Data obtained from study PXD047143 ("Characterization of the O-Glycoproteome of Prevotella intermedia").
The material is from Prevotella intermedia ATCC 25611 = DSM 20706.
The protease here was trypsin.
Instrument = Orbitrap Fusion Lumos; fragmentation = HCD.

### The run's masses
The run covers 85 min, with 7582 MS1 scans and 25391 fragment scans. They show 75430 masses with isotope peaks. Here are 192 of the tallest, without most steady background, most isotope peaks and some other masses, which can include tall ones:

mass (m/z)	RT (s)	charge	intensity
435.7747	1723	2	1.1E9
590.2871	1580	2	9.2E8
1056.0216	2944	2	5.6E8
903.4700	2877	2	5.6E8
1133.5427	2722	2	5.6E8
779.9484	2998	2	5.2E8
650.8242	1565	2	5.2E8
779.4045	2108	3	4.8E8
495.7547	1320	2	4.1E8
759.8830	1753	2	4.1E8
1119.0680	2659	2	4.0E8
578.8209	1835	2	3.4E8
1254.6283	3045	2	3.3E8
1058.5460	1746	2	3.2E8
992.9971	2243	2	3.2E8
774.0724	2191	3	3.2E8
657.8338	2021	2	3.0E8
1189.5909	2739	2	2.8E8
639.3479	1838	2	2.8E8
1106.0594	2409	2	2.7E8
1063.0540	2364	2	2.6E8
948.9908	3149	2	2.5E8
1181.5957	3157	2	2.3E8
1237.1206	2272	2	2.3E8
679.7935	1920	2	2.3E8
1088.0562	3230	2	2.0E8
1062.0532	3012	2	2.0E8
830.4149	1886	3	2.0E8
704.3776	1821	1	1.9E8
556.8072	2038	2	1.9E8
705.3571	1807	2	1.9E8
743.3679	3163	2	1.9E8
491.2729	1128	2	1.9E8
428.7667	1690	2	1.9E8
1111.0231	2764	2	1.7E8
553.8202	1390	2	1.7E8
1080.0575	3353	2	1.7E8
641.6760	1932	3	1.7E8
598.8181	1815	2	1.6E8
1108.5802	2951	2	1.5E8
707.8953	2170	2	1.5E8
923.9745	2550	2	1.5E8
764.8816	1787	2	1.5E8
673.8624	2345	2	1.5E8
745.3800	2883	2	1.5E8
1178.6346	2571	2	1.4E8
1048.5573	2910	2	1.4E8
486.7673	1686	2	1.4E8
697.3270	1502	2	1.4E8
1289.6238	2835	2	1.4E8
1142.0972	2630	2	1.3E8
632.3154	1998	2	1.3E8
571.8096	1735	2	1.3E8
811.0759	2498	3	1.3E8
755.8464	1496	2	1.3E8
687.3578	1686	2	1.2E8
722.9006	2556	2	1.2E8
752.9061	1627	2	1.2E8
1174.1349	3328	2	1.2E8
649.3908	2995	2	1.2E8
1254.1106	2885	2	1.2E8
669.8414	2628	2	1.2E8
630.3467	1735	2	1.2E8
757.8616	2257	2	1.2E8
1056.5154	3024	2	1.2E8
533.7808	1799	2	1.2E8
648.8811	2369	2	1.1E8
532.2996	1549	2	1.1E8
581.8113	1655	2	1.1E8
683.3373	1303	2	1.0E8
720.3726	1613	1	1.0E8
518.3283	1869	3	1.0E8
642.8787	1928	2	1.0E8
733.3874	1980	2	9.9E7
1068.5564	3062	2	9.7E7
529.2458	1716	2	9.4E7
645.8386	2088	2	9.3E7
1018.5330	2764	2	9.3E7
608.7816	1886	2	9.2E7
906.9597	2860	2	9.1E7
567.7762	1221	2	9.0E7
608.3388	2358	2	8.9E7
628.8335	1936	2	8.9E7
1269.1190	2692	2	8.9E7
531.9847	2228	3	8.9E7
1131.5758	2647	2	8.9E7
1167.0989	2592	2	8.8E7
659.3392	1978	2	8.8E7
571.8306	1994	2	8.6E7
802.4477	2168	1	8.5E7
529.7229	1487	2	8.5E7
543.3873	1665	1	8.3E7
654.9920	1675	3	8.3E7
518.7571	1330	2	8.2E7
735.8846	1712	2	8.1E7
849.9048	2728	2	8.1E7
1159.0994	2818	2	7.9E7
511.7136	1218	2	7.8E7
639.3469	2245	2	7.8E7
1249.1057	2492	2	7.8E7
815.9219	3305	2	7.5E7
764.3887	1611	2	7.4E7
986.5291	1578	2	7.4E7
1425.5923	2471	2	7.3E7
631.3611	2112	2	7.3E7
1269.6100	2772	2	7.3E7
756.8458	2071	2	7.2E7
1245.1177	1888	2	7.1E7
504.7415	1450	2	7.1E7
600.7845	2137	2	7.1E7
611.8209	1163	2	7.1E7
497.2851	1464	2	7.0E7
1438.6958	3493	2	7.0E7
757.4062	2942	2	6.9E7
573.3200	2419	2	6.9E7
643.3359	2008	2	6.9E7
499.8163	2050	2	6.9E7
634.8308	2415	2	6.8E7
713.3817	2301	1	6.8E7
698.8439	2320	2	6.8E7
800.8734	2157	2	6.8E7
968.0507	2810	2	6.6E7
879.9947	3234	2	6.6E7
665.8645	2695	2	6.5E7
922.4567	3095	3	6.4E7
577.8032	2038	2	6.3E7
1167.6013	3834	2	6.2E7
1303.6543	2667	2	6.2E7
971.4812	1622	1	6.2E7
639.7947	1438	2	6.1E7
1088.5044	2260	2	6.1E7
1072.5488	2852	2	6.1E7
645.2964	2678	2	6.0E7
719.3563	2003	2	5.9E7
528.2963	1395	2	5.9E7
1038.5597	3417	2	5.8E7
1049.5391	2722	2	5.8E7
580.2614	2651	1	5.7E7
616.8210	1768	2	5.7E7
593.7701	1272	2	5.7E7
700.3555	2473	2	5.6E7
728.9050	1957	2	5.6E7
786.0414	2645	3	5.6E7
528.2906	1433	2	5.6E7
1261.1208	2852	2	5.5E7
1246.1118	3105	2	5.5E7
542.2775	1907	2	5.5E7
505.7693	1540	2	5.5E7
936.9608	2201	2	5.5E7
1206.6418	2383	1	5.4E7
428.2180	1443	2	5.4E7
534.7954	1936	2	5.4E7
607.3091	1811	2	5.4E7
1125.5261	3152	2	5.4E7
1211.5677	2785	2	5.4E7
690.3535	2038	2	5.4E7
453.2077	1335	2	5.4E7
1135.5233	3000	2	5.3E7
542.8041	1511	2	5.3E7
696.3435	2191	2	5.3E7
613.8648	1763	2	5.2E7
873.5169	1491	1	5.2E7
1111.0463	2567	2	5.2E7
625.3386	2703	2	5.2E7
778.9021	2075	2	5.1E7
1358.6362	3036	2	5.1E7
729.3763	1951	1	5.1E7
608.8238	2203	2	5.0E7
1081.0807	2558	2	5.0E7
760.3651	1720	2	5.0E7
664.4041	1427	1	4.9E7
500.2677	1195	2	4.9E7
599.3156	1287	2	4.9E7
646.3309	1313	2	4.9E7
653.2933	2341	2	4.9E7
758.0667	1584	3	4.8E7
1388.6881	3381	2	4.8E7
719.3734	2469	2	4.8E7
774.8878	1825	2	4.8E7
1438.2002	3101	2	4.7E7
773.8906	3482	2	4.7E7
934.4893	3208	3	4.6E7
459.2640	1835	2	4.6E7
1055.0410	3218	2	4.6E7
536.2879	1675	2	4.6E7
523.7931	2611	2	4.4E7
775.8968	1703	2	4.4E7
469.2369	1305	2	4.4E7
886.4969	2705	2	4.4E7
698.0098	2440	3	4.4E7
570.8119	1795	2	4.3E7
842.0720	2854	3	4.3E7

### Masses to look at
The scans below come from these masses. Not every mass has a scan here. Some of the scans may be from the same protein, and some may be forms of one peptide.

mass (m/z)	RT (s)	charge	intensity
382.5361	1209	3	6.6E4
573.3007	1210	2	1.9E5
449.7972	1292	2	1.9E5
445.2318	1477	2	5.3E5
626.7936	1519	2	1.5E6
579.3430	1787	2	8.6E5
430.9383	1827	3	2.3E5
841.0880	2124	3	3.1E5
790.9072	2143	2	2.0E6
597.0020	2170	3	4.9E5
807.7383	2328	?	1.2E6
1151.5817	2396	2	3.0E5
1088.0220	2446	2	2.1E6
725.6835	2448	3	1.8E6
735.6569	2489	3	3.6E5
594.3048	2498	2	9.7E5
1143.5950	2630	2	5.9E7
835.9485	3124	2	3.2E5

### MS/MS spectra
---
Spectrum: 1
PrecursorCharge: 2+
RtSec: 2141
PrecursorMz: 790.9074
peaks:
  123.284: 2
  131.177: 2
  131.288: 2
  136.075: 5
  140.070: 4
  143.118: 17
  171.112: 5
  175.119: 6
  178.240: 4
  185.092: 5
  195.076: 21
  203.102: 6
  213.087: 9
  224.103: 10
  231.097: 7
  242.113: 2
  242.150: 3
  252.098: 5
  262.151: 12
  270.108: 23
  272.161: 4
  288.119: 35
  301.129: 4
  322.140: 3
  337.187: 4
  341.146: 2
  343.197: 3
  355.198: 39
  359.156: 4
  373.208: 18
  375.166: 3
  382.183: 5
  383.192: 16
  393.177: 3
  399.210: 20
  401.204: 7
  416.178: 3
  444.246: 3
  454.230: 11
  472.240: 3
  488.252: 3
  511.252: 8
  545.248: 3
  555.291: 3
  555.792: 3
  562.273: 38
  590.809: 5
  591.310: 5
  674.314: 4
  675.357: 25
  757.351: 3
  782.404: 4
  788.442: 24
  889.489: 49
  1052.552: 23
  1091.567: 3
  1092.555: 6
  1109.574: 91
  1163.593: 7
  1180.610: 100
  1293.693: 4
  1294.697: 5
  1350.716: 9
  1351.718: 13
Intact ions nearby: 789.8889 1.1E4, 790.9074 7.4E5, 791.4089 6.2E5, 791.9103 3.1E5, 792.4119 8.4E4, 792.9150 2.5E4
Ion assignments: y1 +R at 175.12 | y2 +S at 262.15 | y3 +H at 399.21 | y4 +Y at 562.27 | y5 +I at 675.36 | y6 +L at 788.44 | y7 +T at 889.49 | y8 +Y at 1052.55 | y9 +G at 1109.57 | y9 2+ at 555.29 | y10 +A at 1180.61 | y10 2+ at 590.81 | y11 +I at 1293.69 | y12 +G at 1350.72 | b2 +ET at 231.10 | b3 +G at 288.12 | b4 +I at 401.20 | b5 +A at 472.24 | y3-NH3 at 382.18 | y4-NH3 at 545.25 | y9-H2O at 1091.57 | y9-NH3 at 1092.56 | y10-NH3 at 1163.59 | b2-H2O at 213.09 | b3-H2O at 270.11 | b4-H2O at 383.19 | b5-H2O at 454.23 | b6-H2O at 511.25 | b7-H2O at 674.31 | a2 at 203.10 | a4 at 373.21 | a5 at 444.25 | int GI-CO at 143.12 | int GI at 171.11 | int GIA at 242.15 | int TGI at 272.16 | int YH at 301.13 | int GYT at 322.14 | int TGIA at 343.20 | int AGYT at 393.18 | imm Y at 136.08 | y9 2+ isotope at 555.79 | y10 2+ isotope at 591.31 | y11 isotope at 1294.70 | y12 isotope at 1351.72
Best match: ETGIAGYTLIYHSR (0.99)
Source protein: Fructose-1,6-bisphosphatase class 3 (fbp, A0A2M8TLR6)

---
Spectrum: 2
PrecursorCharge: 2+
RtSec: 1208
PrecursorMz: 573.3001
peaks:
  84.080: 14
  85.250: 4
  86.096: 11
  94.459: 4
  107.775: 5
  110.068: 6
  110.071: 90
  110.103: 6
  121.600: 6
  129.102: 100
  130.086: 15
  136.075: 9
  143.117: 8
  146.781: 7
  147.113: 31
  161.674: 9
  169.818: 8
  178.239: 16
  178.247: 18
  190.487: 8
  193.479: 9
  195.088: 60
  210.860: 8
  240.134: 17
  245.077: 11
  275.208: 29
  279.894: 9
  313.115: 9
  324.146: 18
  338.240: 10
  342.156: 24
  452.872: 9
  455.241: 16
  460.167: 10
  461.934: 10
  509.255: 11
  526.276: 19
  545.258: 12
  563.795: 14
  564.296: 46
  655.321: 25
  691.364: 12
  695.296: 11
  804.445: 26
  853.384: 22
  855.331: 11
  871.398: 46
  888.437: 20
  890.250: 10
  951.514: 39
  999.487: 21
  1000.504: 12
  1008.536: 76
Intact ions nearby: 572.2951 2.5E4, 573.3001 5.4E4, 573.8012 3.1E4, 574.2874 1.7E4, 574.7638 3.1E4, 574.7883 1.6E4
Ion assignments: y1 +K at 147.11 | y2 +K at 275.21 | y6 at 691.36 | y7 +L at 804.45 | y8 +F at 951.51 | y9 +G at 1008.54 | b2 +HG at 195.09 | b3 +F at 342.16 | b4 +L at 455.24 | b5 +A at 526.28 | b6 +E at 655.32 | b8 +SE at 871.40 | b9 +K at 999.49 | y1-H2O at 129.10 | y1-NH3 at 130.09 | b3-H2O at 324.15 | b8-H2O at 853.38 | p-H2O 2+ at 564.30 | imm K-NH3 at 84.08 | imm L/I at 86.10 | imm H at 110.07
Best match: HGFLAESEKK (0.99)
Source protein: Fructose-1,6-bisphosphatase class 3 (fbp, A0A2M8TLR6)

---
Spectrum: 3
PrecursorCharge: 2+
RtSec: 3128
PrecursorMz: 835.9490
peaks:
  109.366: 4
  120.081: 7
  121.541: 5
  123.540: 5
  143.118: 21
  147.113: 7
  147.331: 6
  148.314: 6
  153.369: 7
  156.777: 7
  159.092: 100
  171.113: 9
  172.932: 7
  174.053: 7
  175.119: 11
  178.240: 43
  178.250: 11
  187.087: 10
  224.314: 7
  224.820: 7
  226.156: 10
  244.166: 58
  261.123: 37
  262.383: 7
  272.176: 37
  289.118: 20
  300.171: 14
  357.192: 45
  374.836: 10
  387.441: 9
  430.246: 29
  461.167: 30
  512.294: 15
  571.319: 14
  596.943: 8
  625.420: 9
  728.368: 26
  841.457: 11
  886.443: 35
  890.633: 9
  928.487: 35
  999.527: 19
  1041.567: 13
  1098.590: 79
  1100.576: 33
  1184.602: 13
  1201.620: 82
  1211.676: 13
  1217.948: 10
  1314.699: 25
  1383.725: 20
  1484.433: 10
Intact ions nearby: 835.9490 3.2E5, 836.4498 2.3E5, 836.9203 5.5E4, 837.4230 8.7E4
Ion assignments: y1 +K at 147.11 | y2 +P at 244.17 | y3 +W at 430.25 | y7 at 886.44 | y8 +L at 999.53 | y9 +T at 1100.58 | y10 +T at 1201.62 | y11 +L at 1314.70 | b2 +AV at 171.11 | b3 +W at 357.19 | b5 +LT at 571.32 | y2-H2O at 226.16 | y10-NH3 at 1184.60 | a2 at 143.12 | int WL-CO at 272.18 | int WL at 300.17 | imm W at 159.09
Best match: AVWLTTLNNLDWPK (0.99)
Source protein: FenI (PI172_1150, A0AAD1BIM1)

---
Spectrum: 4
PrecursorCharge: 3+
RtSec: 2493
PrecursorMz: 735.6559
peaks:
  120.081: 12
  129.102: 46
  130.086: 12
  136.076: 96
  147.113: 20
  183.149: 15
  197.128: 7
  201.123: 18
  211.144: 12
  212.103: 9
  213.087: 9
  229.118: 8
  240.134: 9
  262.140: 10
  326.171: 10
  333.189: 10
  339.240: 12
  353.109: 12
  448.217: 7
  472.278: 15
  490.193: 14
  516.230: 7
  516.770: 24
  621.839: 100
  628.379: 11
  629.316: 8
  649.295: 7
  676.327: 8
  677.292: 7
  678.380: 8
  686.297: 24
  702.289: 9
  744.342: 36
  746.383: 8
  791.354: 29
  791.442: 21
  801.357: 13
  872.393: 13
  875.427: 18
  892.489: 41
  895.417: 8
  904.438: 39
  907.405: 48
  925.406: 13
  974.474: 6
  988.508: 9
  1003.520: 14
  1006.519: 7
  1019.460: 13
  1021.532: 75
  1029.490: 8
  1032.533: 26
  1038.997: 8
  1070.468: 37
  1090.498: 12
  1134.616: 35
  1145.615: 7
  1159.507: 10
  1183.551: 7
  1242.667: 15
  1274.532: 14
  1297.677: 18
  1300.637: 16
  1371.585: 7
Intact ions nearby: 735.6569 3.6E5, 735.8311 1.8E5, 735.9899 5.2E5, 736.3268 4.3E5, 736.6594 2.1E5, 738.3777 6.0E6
Ion assignments: y1 +K at 147.11 | y5 at 702.29 | y6 +V at 801.36 | y7 +A at 872.39 | y8 +F at 1019.46 | y9 +A at 1090.50 | y11 +PL at 1300.64 | y15 2+ at 895.42 | y1-H2O at 129.10 | y1-NH3 at 130.09 | imm F at 120.08 | imm Y at 136.08
Best match: EDGNPNYDPLAFAVEEC(+57.02)HK (0.90)
Source protein: FenI (PI172_1150, A0AAD1BIM1)

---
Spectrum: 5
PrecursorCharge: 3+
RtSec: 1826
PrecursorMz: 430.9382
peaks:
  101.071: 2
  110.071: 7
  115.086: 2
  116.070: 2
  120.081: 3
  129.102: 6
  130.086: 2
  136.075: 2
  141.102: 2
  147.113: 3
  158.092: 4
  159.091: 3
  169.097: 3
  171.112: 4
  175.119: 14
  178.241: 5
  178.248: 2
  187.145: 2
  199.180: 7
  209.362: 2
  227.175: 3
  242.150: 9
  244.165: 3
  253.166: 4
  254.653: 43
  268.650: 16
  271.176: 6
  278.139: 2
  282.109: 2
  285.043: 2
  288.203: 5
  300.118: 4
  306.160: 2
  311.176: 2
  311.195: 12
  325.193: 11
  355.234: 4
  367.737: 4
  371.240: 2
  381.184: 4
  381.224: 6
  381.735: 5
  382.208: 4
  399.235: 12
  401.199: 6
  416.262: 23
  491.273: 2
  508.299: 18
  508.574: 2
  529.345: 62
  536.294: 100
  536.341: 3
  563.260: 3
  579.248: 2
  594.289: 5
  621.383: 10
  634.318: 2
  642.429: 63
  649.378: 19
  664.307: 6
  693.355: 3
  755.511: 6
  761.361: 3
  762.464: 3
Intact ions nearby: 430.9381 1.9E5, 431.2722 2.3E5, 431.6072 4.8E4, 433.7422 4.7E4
Ion assignments: y1 +R at 175.12 | y2 +L at 288.20 | y3 +Q at 416.26 | y4 +L at 529.35 | y5 +L at 642.43 | y6 +I at 755.51 | b3 +LRE at 399.24 | b4 +H at 536.29 | b4 2+ at 268.65 | b5 +I at 649.38 | b5 2+ at 325.19 | b6 +L at 762.46 | b6 2+ at 381.74 | y1-NH3 at 158.09 | y2-NH3 at 271.18 | b2-NH3 at 253.17 | b3-H2O at 381.22 | b3-NH3 at 382.21 | a3 at 371.24 | a4 at 508.30 | a5 at 621.38 | int IL-CO at 199.18 | int IL at 227.18 | int LQ at 242.15 | int LLQ at 355.23 | imm Q at 101.07 | imm H at 110.07
Best match: LREHILLQLR (0.99)
Source protein: Fructose-1,6-bisphosphatase class 3 (fbp, A0A2M8TLR6)

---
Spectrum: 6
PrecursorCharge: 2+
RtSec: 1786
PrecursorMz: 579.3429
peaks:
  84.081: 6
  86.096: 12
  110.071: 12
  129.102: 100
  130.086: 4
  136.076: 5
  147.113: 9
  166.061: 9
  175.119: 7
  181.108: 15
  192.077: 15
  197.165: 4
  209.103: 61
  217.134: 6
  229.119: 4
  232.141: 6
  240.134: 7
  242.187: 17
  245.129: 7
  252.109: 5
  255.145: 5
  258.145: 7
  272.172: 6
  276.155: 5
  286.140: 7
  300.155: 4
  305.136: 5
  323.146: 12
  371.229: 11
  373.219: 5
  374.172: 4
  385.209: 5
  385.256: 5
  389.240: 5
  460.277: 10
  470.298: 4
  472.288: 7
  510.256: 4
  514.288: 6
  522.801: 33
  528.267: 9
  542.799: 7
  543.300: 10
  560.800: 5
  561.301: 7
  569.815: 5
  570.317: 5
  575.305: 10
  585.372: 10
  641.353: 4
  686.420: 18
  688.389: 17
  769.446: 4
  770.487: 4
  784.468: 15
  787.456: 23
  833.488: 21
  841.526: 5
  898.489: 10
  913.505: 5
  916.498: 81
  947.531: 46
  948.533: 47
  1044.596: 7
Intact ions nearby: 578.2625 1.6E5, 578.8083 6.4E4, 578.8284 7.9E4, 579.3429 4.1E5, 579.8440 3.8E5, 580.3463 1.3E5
Ion assignments: y1 +K at 147.11 | y2 +E at 276.16 | y3 +L at 389.24 | y4 +A at 460.28 | y5 +D at 575.31 | y6 +I at 688.39 | y7 +V at 787.46 | y8 +E at 916.50 | y9 +K at 1044.60 | y9 2+ at 522.80 | b2 +IK at 242.19 | b3 +E at 371.23 | b4 +V at 470.30 | b7 +IDA at 769.45 | y1-H2O at 129.10 | y1-NH3 at 130.09 | y2-H2O at 258.15 | y8-H2O at 898.49 | y9-NH3 2+ at 514.29 | int IDA at 300.16 | imm K-NH3 at 84.08 | imm L/I at 86.10
Best match: IKEVIDALEK (0.99)
Source protein: GTP cyclohydrolase 1 type 2 homolog (CLI71_03550, A0A2A6EGZ0)

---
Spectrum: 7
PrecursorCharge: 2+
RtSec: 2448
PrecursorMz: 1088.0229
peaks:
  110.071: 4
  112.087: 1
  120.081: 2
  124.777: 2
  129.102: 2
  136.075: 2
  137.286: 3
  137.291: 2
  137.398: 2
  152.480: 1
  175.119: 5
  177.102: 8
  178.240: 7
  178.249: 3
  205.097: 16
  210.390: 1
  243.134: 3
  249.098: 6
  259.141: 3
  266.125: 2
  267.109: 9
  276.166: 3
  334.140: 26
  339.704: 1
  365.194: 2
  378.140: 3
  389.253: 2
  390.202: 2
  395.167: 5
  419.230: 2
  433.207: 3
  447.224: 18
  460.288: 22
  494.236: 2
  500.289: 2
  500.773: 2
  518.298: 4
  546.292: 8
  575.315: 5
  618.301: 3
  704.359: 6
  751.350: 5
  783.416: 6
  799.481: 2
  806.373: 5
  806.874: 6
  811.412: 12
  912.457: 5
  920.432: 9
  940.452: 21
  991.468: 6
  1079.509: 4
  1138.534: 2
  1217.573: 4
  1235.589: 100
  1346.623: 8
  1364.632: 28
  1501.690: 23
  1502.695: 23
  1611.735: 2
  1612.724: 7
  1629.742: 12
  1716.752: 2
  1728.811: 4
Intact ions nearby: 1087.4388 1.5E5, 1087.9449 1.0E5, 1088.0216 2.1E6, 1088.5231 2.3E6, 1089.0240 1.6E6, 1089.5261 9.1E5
Ion assignments: y1 +R at 175.12 | y2 +T at 276.17 | y3 +I at 389.25 | y4 +A at 460.29 | y5 +D at 575.32 | y6 +E at 704.36 | y8 +SE at 920.43 | y9 +A at 991.47 | y10 +F at 1138.53 | y11 +P at 1235.59 | y11 2+ at 618.30 | y12 +E at 1364.63 | y13 +H at 1501.69 | y13 2+ at 751.35 | y14 +Q at 1629.74 | y15 +V at 1728.81 | b2 +GF at 205.10 | b3 +E at 334.14 | b4 +L at 447.22 | b5 +V at 546.29 | b7 +QH at 811.41 | b8 +E at 940.45 | y2-NH3 at 259.14 | y11-H2O at 1217.57 | y12-H2O at 1346.62 | y14-H2O at 1611.74 | y14-NH3 at 1612.72 | y14-H2O 2+ at 806.37 | y16-H2O 2+ at 912.46 | a2 at 177.10 | a4 at 419.23 | a5 at 518.30 | a7 at 783.42 | p-NH3 2+ at 1079.51 | int EL at 243.13 | int HE-H2O at 249.10 | int QH at 266.13 | int HE at 267.11 | int VQH at 365.19 | int FEL at 390.20 | int QHE at 395.17 | int VQHE at 494.24 | imm H at 110.07 | imm R-NH3 at 112.09 | imm F at 120.08 | y14-H2O 2+ isotope at 806.87 | y13 isotope at 1502.70
Best match: GFELVQHEPFASEEDAITR (0.99)
Source protein: Fructose-1,6-bisphosphatase class 3 (fbp, A0A2M8TLR6)

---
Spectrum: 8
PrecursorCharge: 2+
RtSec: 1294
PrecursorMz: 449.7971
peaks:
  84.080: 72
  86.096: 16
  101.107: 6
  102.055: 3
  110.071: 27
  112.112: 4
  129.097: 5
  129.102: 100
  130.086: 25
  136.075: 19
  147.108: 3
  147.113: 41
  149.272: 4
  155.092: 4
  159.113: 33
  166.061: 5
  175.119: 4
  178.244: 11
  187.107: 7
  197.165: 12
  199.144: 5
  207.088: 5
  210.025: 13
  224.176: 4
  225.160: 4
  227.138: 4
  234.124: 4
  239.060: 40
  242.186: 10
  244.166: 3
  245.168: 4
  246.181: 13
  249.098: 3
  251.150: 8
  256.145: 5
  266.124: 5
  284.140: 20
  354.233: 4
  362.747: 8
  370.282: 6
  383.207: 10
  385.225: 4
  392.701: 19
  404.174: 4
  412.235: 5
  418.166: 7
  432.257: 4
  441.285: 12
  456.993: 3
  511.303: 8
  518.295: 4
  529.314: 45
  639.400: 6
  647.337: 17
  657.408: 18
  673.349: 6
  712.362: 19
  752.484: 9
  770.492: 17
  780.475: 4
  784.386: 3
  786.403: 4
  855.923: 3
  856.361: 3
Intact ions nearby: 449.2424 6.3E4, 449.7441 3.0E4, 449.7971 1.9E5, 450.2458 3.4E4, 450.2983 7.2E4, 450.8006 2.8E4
Ion assignments: y1 +K at 147.11 | y2 +V at 246.18 | y3 +W at 432.26 | y4 +P at 529.31 | y5 +K at 657.41 | y6 +L at 770.49 | b2 +KL at 242.19 | b3 +K at 370.28 | b6 +PWV at 752.48 | y1-H2O at 129.10 | y1-NH3 at 130.09 | y4-H2O at 511.30 | b2-H2O at 224.18 | b2-NH3 at 225.16 | a1 at 101.11 | p-NH3 2+ at 441.29 | int PWV at 383.21 | int KPW at 412.24 | imm K-NH3 at 84.08 | imm L/I at 86.10
Best match: KLKPWVK (0.99)
Source protein: FenI (PI172_1150, A0AAD1BIM1)

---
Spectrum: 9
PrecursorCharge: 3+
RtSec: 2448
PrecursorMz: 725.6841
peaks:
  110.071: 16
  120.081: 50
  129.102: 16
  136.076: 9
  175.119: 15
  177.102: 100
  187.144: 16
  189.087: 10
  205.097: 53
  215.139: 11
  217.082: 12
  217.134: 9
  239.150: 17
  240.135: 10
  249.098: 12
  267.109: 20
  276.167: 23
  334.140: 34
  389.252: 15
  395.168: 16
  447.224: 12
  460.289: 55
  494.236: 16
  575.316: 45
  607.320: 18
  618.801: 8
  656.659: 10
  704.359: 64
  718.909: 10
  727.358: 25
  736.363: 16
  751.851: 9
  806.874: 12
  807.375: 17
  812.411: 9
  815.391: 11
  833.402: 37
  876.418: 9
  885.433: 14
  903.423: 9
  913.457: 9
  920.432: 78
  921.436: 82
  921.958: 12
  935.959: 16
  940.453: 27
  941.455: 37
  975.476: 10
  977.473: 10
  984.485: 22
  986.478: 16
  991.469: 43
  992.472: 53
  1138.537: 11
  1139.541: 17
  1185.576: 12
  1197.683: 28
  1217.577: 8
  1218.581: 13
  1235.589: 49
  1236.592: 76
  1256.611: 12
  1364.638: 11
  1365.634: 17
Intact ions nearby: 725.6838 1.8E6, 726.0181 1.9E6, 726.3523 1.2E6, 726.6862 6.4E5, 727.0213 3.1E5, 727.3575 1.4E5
Same neutral mass as scan 7, at another charge and at about the same time. The peaks in common include that scan's y4, y5, y6, y8, y9, y10, y11 and y12.
Ion assignments: y1 +R at 175.12 | y2 +T at 276.17 | y3 +I at 389.25 | y4 +A at 460.29 | y5 +D at 575.32 | y6 +E at 704.36 | y7 +E at 833.40 | y8 +S at 920.43 | y9 +A at 991.47 | y10 +F at 1138.54 | y11 +P at 1235.59 | y12 +E at 1364.64 | b2 +GF at 205.10 | b3 +E at 334.14 | b4 +L at 447.22 | b8 at 940.45 | y11-H2O at 1217.58 | y14-NH3 2+ at 806.87 | y17-NH3 2+ at 977.47 | a2 at 177.10 | int IT-CO at 187.14 | int SE-CO at 189.09 | int IT at 215.14 | int SE at 217.08 | int HE-H2O at 249.10 | int HE at 267.11 | int QHE at 395.17 | int VQHE at 494.24 | imm H at 110.07 | imm F at 120.08 | y14-NH3 2+ isotope at 807.38 | y8 isotope at 921.44 | y9 isotope at 992.47 | y12 isotope at 1365.63
Best match: GFELVQHEPFASEEDAITR (0.99)
Source protein: Fructose-1,6-bisphosphatase class 3 (fbp, A0A2M8TLR6)

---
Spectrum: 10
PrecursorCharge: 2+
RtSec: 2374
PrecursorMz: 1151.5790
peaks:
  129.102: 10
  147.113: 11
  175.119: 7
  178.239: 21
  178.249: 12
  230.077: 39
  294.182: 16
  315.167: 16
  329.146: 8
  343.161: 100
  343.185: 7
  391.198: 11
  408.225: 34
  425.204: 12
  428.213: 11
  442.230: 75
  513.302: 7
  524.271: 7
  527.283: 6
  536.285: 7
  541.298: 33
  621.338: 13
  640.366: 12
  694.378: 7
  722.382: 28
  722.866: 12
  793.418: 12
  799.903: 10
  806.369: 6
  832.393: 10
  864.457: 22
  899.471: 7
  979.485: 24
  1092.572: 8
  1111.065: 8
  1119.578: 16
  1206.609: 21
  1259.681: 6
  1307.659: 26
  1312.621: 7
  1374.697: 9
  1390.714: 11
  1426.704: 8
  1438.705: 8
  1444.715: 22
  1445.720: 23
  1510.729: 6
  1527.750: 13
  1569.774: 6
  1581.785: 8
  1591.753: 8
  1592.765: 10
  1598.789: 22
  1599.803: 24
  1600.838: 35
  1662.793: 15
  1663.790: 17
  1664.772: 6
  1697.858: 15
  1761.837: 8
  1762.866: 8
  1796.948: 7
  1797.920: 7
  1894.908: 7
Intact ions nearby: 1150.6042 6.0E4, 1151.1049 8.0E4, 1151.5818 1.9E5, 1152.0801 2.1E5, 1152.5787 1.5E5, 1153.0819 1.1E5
Ion assignments: y1 +K at 147.11 | y2 +F at 294.18 | y3 +N at 408.23 | y6 +GGV at 621.34 | y7 +T at 722.38 | y8 +A at 793.42 | y9 +A at 864.46 | y10 +D at 979.49 | y11 +I at 1092.57 | y12 +N at 1206.61 | y13 +T at 1307.66 | y14 +H at 1444.72 | y14 2+ at 722.87 | y15 +M(+15.99) at 1591.75 | y16 +A at 1662.79 | b2 +ND at 230.08 | b3 +I at 343.16 | b4 +V at 442.23 | b5 +V at 541.30 | b6 +V at 640.37 | b13 at 1438.71 | y1-H2O at 129.10 | y3-NH3 at 391.20 | y14-H2O at 1426.70 | y15-CH4SO at 1527.75 | y16-CH4SO at 1598.79 | y17-CH4SO at 1697.86 | b4-NH3 at 425.20 | b5-NH3 at 524.27 | b7-NH3 at 694.38 | b12-CH4SO at 1259.68 | b13-CH4SO at 1374.70 | a3 at 315.17 | a5 at 513.30 | p-CH4SO 2+ at 1119.58 | y14 isotope at 1445.72 | y15 isotope at 1592.77 | y16-CH4SO isotope at 1599.80 | y16 isotope at 1663.79
Best match: NDIVVVAM(+15.99)HTNIDAATGGVNFK (0.99)
Source protein: GTP cyclohydrolase 1 type 2 homolog (CLI71_03550, A0A2A6EGZ0)

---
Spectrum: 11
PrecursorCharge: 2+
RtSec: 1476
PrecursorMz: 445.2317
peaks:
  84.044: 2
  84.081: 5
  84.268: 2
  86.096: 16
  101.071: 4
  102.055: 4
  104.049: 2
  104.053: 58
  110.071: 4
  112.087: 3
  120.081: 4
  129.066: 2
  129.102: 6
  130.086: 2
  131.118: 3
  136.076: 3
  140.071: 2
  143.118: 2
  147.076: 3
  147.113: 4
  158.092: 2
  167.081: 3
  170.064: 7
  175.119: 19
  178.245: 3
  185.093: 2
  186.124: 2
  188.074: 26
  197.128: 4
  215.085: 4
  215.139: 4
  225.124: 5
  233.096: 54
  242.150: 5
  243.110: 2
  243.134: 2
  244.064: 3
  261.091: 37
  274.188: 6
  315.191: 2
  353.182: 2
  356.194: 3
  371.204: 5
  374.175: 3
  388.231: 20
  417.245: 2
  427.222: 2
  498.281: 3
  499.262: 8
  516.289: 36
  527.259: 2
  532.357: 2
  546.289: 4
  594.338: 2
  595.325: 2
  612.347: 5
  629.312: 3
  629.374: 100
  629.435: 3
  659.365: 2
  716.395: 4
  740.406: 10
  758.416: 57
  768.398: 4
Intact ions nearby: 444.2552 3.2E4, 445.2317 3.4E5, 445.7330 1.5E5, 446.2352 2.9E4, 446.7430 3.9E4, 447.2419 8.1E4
Ion assignments: y1 +R at 175.12 | y2 +V at 274.19 | y3 +N at 388.23 | y4 +Q at 516.29 | y5 +L at 629.37 | y5 2+ at 315.19 | y6 +E at 758.42 | b2 +ME at 261.09 | b3 +L at 374.18 | y1-NH3 at 158.09 | y3-NH3 at 371.20 | y4-H2O at 498.28 | y4-NH3 at 499.26 | y5-NH3 at 612.35 | y6-H2O at 740.41 | a2 at 233.10 | int EL-CO at 215.14 | int EL-H2O at 225.12 | int LQ at 242.15 | int QN at 243.11 | int EL at 243.13 | int LQN at 356.19 | imm E-H2O at 84.04 | imm L/I at 86.10 | imm Q at 101.07 | imm E at 102.06 | imm M at 104.05 | imm R-NH3 at 112.09
Best match: MELQNVR (0.99)
Source protein: GTP cyclohydrolase 1 type 2 homolog (CLI71_03550, A0A2A6EGZ0)

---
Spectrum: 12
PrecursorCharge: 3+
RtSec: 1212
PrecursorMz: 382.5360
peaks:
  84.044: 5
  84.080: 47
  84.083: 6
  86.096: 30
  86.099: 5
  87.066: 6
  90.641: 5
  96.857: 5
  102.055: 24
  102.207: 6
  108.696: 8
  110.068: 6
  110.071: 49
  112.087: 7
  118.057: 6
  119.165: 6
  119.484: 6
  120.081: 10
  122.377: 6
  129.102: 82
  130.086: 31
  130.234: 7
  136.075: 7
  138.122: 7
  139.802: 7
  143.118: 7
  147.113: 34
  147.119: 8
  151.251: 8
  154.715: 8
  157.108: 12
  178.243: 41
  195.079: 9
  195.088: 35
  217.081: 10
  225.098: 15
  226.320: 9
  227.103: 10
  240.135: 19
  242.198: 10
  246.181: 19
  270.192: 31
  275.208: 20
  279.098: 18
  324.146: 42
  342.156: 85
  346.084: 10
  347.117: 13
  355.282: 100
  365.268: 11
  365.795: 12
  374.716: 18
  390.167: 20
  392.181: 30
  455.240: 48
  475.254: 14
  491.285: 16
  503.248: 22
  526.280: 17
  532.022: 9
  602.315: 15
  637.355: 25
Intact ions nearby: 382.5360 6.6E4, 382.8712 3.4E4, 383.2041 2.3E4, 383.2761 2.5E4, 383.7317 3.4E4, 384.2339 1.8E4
Same neutral mass as scan 2, in a different charge state and at about the same time. Recurring here: that scan's b2, b3, b4, b5, y1 and y2.
Ion assignments: y1 +K at 147.11 | y2 +K at 275.21 | y4 +SE at 491.29 | b2 +HG at 195.09 | b3 +F at 342.16 | b4 +L at 455.24 | b5 +A at 526.28 | y1-H2O at 129.10 | y1-NH3 at 130.09 | y5-H2O at 602.32 | b3-H2O at 324.15 | imm E-H2O at 84.04 | imm K-NH3 at 84.08 | imm L/I at 86.10 | imm E at 102.06 | imm H at 110.07 | imm F at 120.08
Best match: HGFLAESEKK (0.99)
Source protein: Fructose-1,6-bisphosphatase class 3 (fbp, A0A2M8TLR6)

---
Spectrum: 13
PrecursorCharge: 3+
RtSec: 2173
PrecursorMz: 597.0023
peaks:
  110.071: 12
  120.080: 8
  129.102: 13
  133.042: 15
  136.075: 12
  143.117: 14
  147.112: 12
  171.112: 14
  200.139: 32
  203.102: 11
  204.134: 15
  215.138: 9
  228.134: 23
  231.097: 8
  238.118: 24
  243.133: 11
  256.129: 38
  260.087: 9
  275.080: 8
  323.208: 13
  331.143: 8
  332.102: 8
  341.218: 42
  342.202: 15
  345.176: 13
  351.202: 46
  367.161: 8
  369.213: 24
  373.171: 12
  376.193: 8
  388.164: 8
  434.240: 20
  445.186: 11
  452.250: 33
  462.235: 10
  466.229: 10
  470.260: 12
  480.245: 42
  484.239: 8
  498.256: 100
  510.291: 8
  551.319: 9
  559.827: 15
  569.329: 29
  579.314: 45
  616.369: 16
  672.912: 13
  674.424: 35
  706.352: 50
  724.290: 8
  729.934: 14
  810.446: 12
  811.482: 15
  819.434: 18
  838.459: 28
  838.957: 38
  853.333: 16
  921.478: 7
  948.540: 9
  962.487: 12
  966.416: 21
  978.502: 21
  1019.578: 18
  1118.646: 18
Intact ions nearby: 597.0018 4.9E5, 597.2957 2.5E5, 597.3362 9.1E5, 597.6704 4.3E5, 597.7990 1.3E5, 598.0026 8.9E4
Ion assignments: y1 +K at 147.11 | y2 +G at 204.13 | y3 +F at 351.20 | y6 +PLI at 674.42 | y7 +H at 811.48 | y8 +H at 948.54 | y9 +A at 1019.58 | y9 2+ at 510.29 | y10 +V at 1118.65 | y10 2+ at 559.83 | y11 2+ +I at 616.37 | y12 2+ +L at 672.91 | y13 2+ +N at 729.93 | y15 2+ +GC(+57.02) at 838.46 | b2 +LG at 171.11 | b3 +C(+57.02) at 331.14 | b4 +N at 445.19 | y1-H2O at 129.10 | y10-NH3 2+ at 551.32 | a2 at 143.12 | int GC(+57.02)N at 332.10 | int NLI at 341.22 | int C(+57.02)NL at 388.16 | imm H at 110.07 | imm F at 120.08 | imm C(cam) at 133.04 | y15 2+ isotope at 838.96
Best match: LGC(+57.02)NLIVAHHPLIFGK (0.99)
Source protein: GTP cyclohydrolase 1 type 2 homolog (CLI71_03550, A0A2A6EGZ0)

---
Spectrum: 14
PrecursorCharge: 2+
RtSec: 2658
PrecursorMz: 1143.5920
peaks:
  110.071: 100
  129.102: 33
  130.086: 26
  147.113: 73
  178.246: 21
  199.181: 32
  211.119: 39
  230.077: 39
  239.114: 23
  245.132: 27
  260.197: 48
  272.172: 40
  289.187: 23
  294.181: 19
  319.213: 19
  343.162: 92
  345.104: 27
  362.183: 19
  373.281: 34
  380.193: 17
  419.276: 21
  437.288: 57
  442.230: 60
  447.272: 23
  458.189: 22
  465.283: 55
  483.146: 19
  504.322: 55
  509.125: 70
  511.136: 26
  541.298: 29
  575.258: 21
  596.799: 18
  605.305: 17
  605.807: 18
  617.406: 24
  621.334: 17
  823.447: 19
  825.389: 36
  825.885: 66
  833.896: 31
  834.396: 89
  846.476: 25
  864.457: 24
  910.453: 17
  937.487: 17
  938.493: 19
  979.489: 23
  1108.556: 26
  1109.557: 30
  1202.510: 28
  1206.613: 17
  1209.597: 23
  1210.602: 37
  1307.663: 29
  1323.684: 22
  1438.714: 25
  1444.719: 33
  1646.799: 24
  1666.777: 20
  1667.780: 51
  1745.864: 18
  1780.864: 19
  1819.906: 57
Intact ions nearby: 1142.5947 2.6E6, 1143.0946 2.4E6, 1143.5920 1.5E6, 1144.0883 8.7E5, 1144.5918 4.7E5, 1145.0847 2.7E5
Against scan 10, the neutral mass is about 15.97 Da lighter. The peaks in common include scan 10's b4, b5, y1, y2, y6, y9, y12 and y14. Shifted by that mass: that scan's y16 to 1646.80.
Ion assignments: y1 +K at 147.11 | y2 +F at 294.18 | y6 at 621.33 | y9 +AAT at 864.46 | y12 +NID at 1206.61 | y14 +HT at 1444.72 | y16 +AM at 1646.80 | y17 +V at 1745.86 | b2 +ND at 230.08 | b3 +I at 343.16 | b4 +V at 442.23 | b5 +V at 541.30 | y1-H2O at 129.10 | y1-NH3 at 130.09 | imm H at 110.07
Best match: NDIVVVAMHTNIDAATGGVNFK (0.90)
Source protein: GTP cyclohydrolase 1 type 2 homolog (CLI71_03550, A0A2A6EGZ0)

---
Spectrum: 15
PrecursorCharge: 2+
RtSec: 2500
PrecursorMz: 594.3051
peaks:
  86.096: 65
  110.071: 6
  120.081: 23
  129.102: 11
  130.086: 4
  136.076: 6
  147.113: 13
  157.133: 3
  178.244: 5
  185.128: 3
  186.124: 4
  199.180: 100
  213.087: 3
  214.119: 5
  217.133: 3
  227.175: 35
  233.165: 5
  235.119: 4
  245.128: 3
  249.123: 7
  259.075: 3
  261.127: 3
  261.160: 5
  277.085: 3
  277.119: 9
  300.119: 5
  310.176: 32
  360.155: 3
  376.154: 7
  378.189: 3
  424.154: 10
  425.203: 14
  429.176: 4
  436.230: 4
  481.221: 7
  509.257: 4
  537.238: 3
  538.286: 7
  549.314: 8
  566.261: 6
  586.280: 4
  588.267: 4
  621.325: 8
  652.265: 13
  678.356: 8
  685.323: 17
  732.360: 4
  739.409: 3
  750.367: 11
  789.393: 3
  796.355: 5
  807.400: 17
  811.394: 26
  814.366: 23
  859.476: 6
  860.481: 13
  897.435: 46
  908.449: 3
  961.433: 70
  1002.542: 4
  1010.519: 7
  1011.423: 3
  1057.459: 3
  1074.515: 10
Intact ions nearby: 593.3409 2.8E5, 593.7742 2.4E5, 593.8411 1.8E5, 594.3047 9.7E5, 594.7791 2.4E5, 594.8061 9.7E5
Ion assignments: y1 +K at 147.11 | y2 +Y at 310.18 | y3 +D at 425.20 | y4 +I at 538.29 | y5 +M(+15.99) at 685.32 | y6 +E at 814.37 | y7 +F at 961.43 | y7 2+ at 481.22 | y8 +L at 1074.52 | b2 +LL at 227.18 | y1-H2O at 129.10 | y1-NH3 at 130.09 | y5-CH4SO at 621.33 | y6-CH4SO at 750.37 | y6-H2O at 796.36 | y7-CH4SO at 897.44 | y8-CH4SO at 1010.52 | a2 at 199.18 | int LF-CO at 233.17 | int FE-CO at 249.12 | int EM(+15.99)-H2O at 259.08 | int M(+15.99)I at 261.13 | int LF at 261.16 | int EM(+15.99) at 277.09 | int FE at 277.12 | int M(+15.99)ID at 376.15 | int FEM(+15.99) at 424.15 | int LFEM(+15.99) at 537.24 | imm L/I at 86.10 | imm F at 120.08 | imm Y at 136.08
Best match: LLFEM(+15.99)IDYK (0.99)
Source protein: Fructose-1,6-bisphosphatase class 3 (fbp, A0A2M8TLR6)

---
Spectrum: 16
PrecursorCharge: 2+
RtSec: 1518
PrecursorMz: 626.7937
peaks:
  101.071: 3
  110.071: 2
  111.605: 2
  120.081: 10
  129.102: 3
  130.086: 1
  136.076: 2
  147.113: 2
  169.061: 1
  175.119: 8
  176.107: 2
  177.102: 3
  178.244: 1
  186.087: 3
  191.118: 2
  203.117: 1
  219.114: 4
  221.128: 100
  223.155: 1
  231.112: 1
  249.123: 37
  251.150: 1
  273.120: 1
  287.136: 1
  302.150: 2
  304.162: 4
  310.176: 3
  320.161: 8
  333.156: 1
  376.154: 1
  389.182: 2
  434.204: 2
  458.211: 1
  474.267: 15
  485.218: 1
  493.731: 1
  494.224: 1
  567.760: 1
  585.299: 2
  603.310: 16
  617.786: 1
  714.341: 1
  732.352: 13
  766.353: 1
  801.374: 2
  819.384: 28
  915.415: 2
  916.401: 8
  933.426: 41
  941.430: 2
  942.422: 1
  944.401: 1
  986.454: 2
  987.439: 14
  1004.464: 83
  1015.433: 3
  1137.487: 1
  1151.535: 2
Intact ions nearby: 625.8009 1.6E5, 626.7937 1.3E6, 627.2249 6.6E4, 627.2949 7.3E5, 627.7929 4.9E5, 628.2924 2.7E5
Ion assignments: y1 +R at 175.12 | y2 +E at 304.16 | y4 +GI at 474.27 | y5 +E at 603.31 | y6 +E at 732.35 | y7 +S at 819.38 | y8 +N at 933.43 | y9 +A at 1004.46 | y10 +F at 1151.54 | b2 +TF at 249.12 | b3 +A at 320.16 | b4 +N at 434.20 | y2-NH3 at 287.14 | y5-H2O at 585.30 | y6-H2O at 714.34 | y7-H2O at 801.37 | y8-H2O at 915.42 | y8-NH3 at 916.40 | y8-H2O 2+ at 458.21 | y9-H2O at 986.45 | y9-NH3 at 987.44 | y9-H2O 2+ at 493.73 | y9-NH3 2+ at 494.22 | y10-NH3 2+ at 567.76 | b2-H2O at 231.11 | b3-H2O at 302.15 | a2 at 221.13 | p-H2O 2+ at 617.79 | int AN at 186.09 | int FA-CO at 191.12 | int FA at 219.11 | int ANS at 273.12 | int FAN at 333.16 | imm F at 120.08
Best match: TFANSEEGIER (0.99)
Source protein: FenI (PI172_1150, A0AAD1BIM1)

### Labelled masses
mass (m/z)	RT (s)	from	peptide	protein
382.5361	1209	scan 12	HGFLAESEKK	fbp
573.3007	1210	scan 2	HGFLAESEKK	fbp
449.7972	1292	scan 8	KLKPWVK	FenI (A0AAD1BIM1)
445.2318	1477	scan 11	MELQNVR	GTP cyclohydrolase 1 type 2 homolog (A0A2A6EGZ0)
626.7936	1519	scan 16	TFANSEEGIER	FenI (A0AAD1BIM1)
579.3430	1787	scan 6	IKEVIDALEK	GTP cyclohydrolase 1 type 2 homolog (A0A2A6EGZ0)
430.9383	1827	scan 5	LREHILLQLR	fbp
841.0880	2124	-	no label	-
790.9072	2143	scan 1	ETGIAGYTLIYHSR	fbp
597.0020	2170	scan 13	LGC(+57.02)NLIVAHHPLIFGK	GTP cyclohydrolase 1 type 2 homolog (A0A2A6EGZ0)
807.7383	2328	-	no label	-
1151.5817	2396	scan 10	NDIVVVAM(+15.99)HTNIDAATGGVNFK	GTP cyclohydrolase 1 type 2 homolog (A0A2A6EGZ0)
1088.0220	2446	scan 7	GFELVQHEPFASEEDAITR	fbp
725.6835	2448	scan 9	GFELVQHEPFASEEDAITR	fbp
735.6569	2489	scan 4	EDGNPNYDPLAFAVEEC(+57.02)HK	FenI (A0AAD1BIM1)
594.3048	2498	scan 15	LLFEM(+15.99)IDYK	fbp
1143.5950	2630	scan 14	NDIVVVAMHTNIDAATGGVNFK	GTP cyclohydrolase 1 type 2 homolog (A0A2A6EGZ0)
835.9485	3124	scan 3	AVWLTTLNNLDWPK	FenI (A0AAD1BIM1)

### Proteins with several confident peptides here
- Scans 1, 2, 5, 7, 9, 12 and 15: 5 peptides of Fructose-1,6-bisphosphatase class 3 (fbp, A0A2M8TLR6). These scans cover residues 339-347, 397-406, 579-611 and 656-665 of its 670 residues.
- Scans 3, 4, 8 and 16: 4 peptides of FenI (PI172_1150, A0AAD1BIM1). These scans cover residues 77-101, 148-166 and 276-282 of its 601 residues.
- Scans 6, 10, 11, 13 and 14: 4 peptides of GTP cyclohydrolase 1 type 2 homolog (CLI71_03550, A0A2A6EGZ0). These scans cover residues 6-15, 59-74, 94-115 and 120-126 of its 269 residues.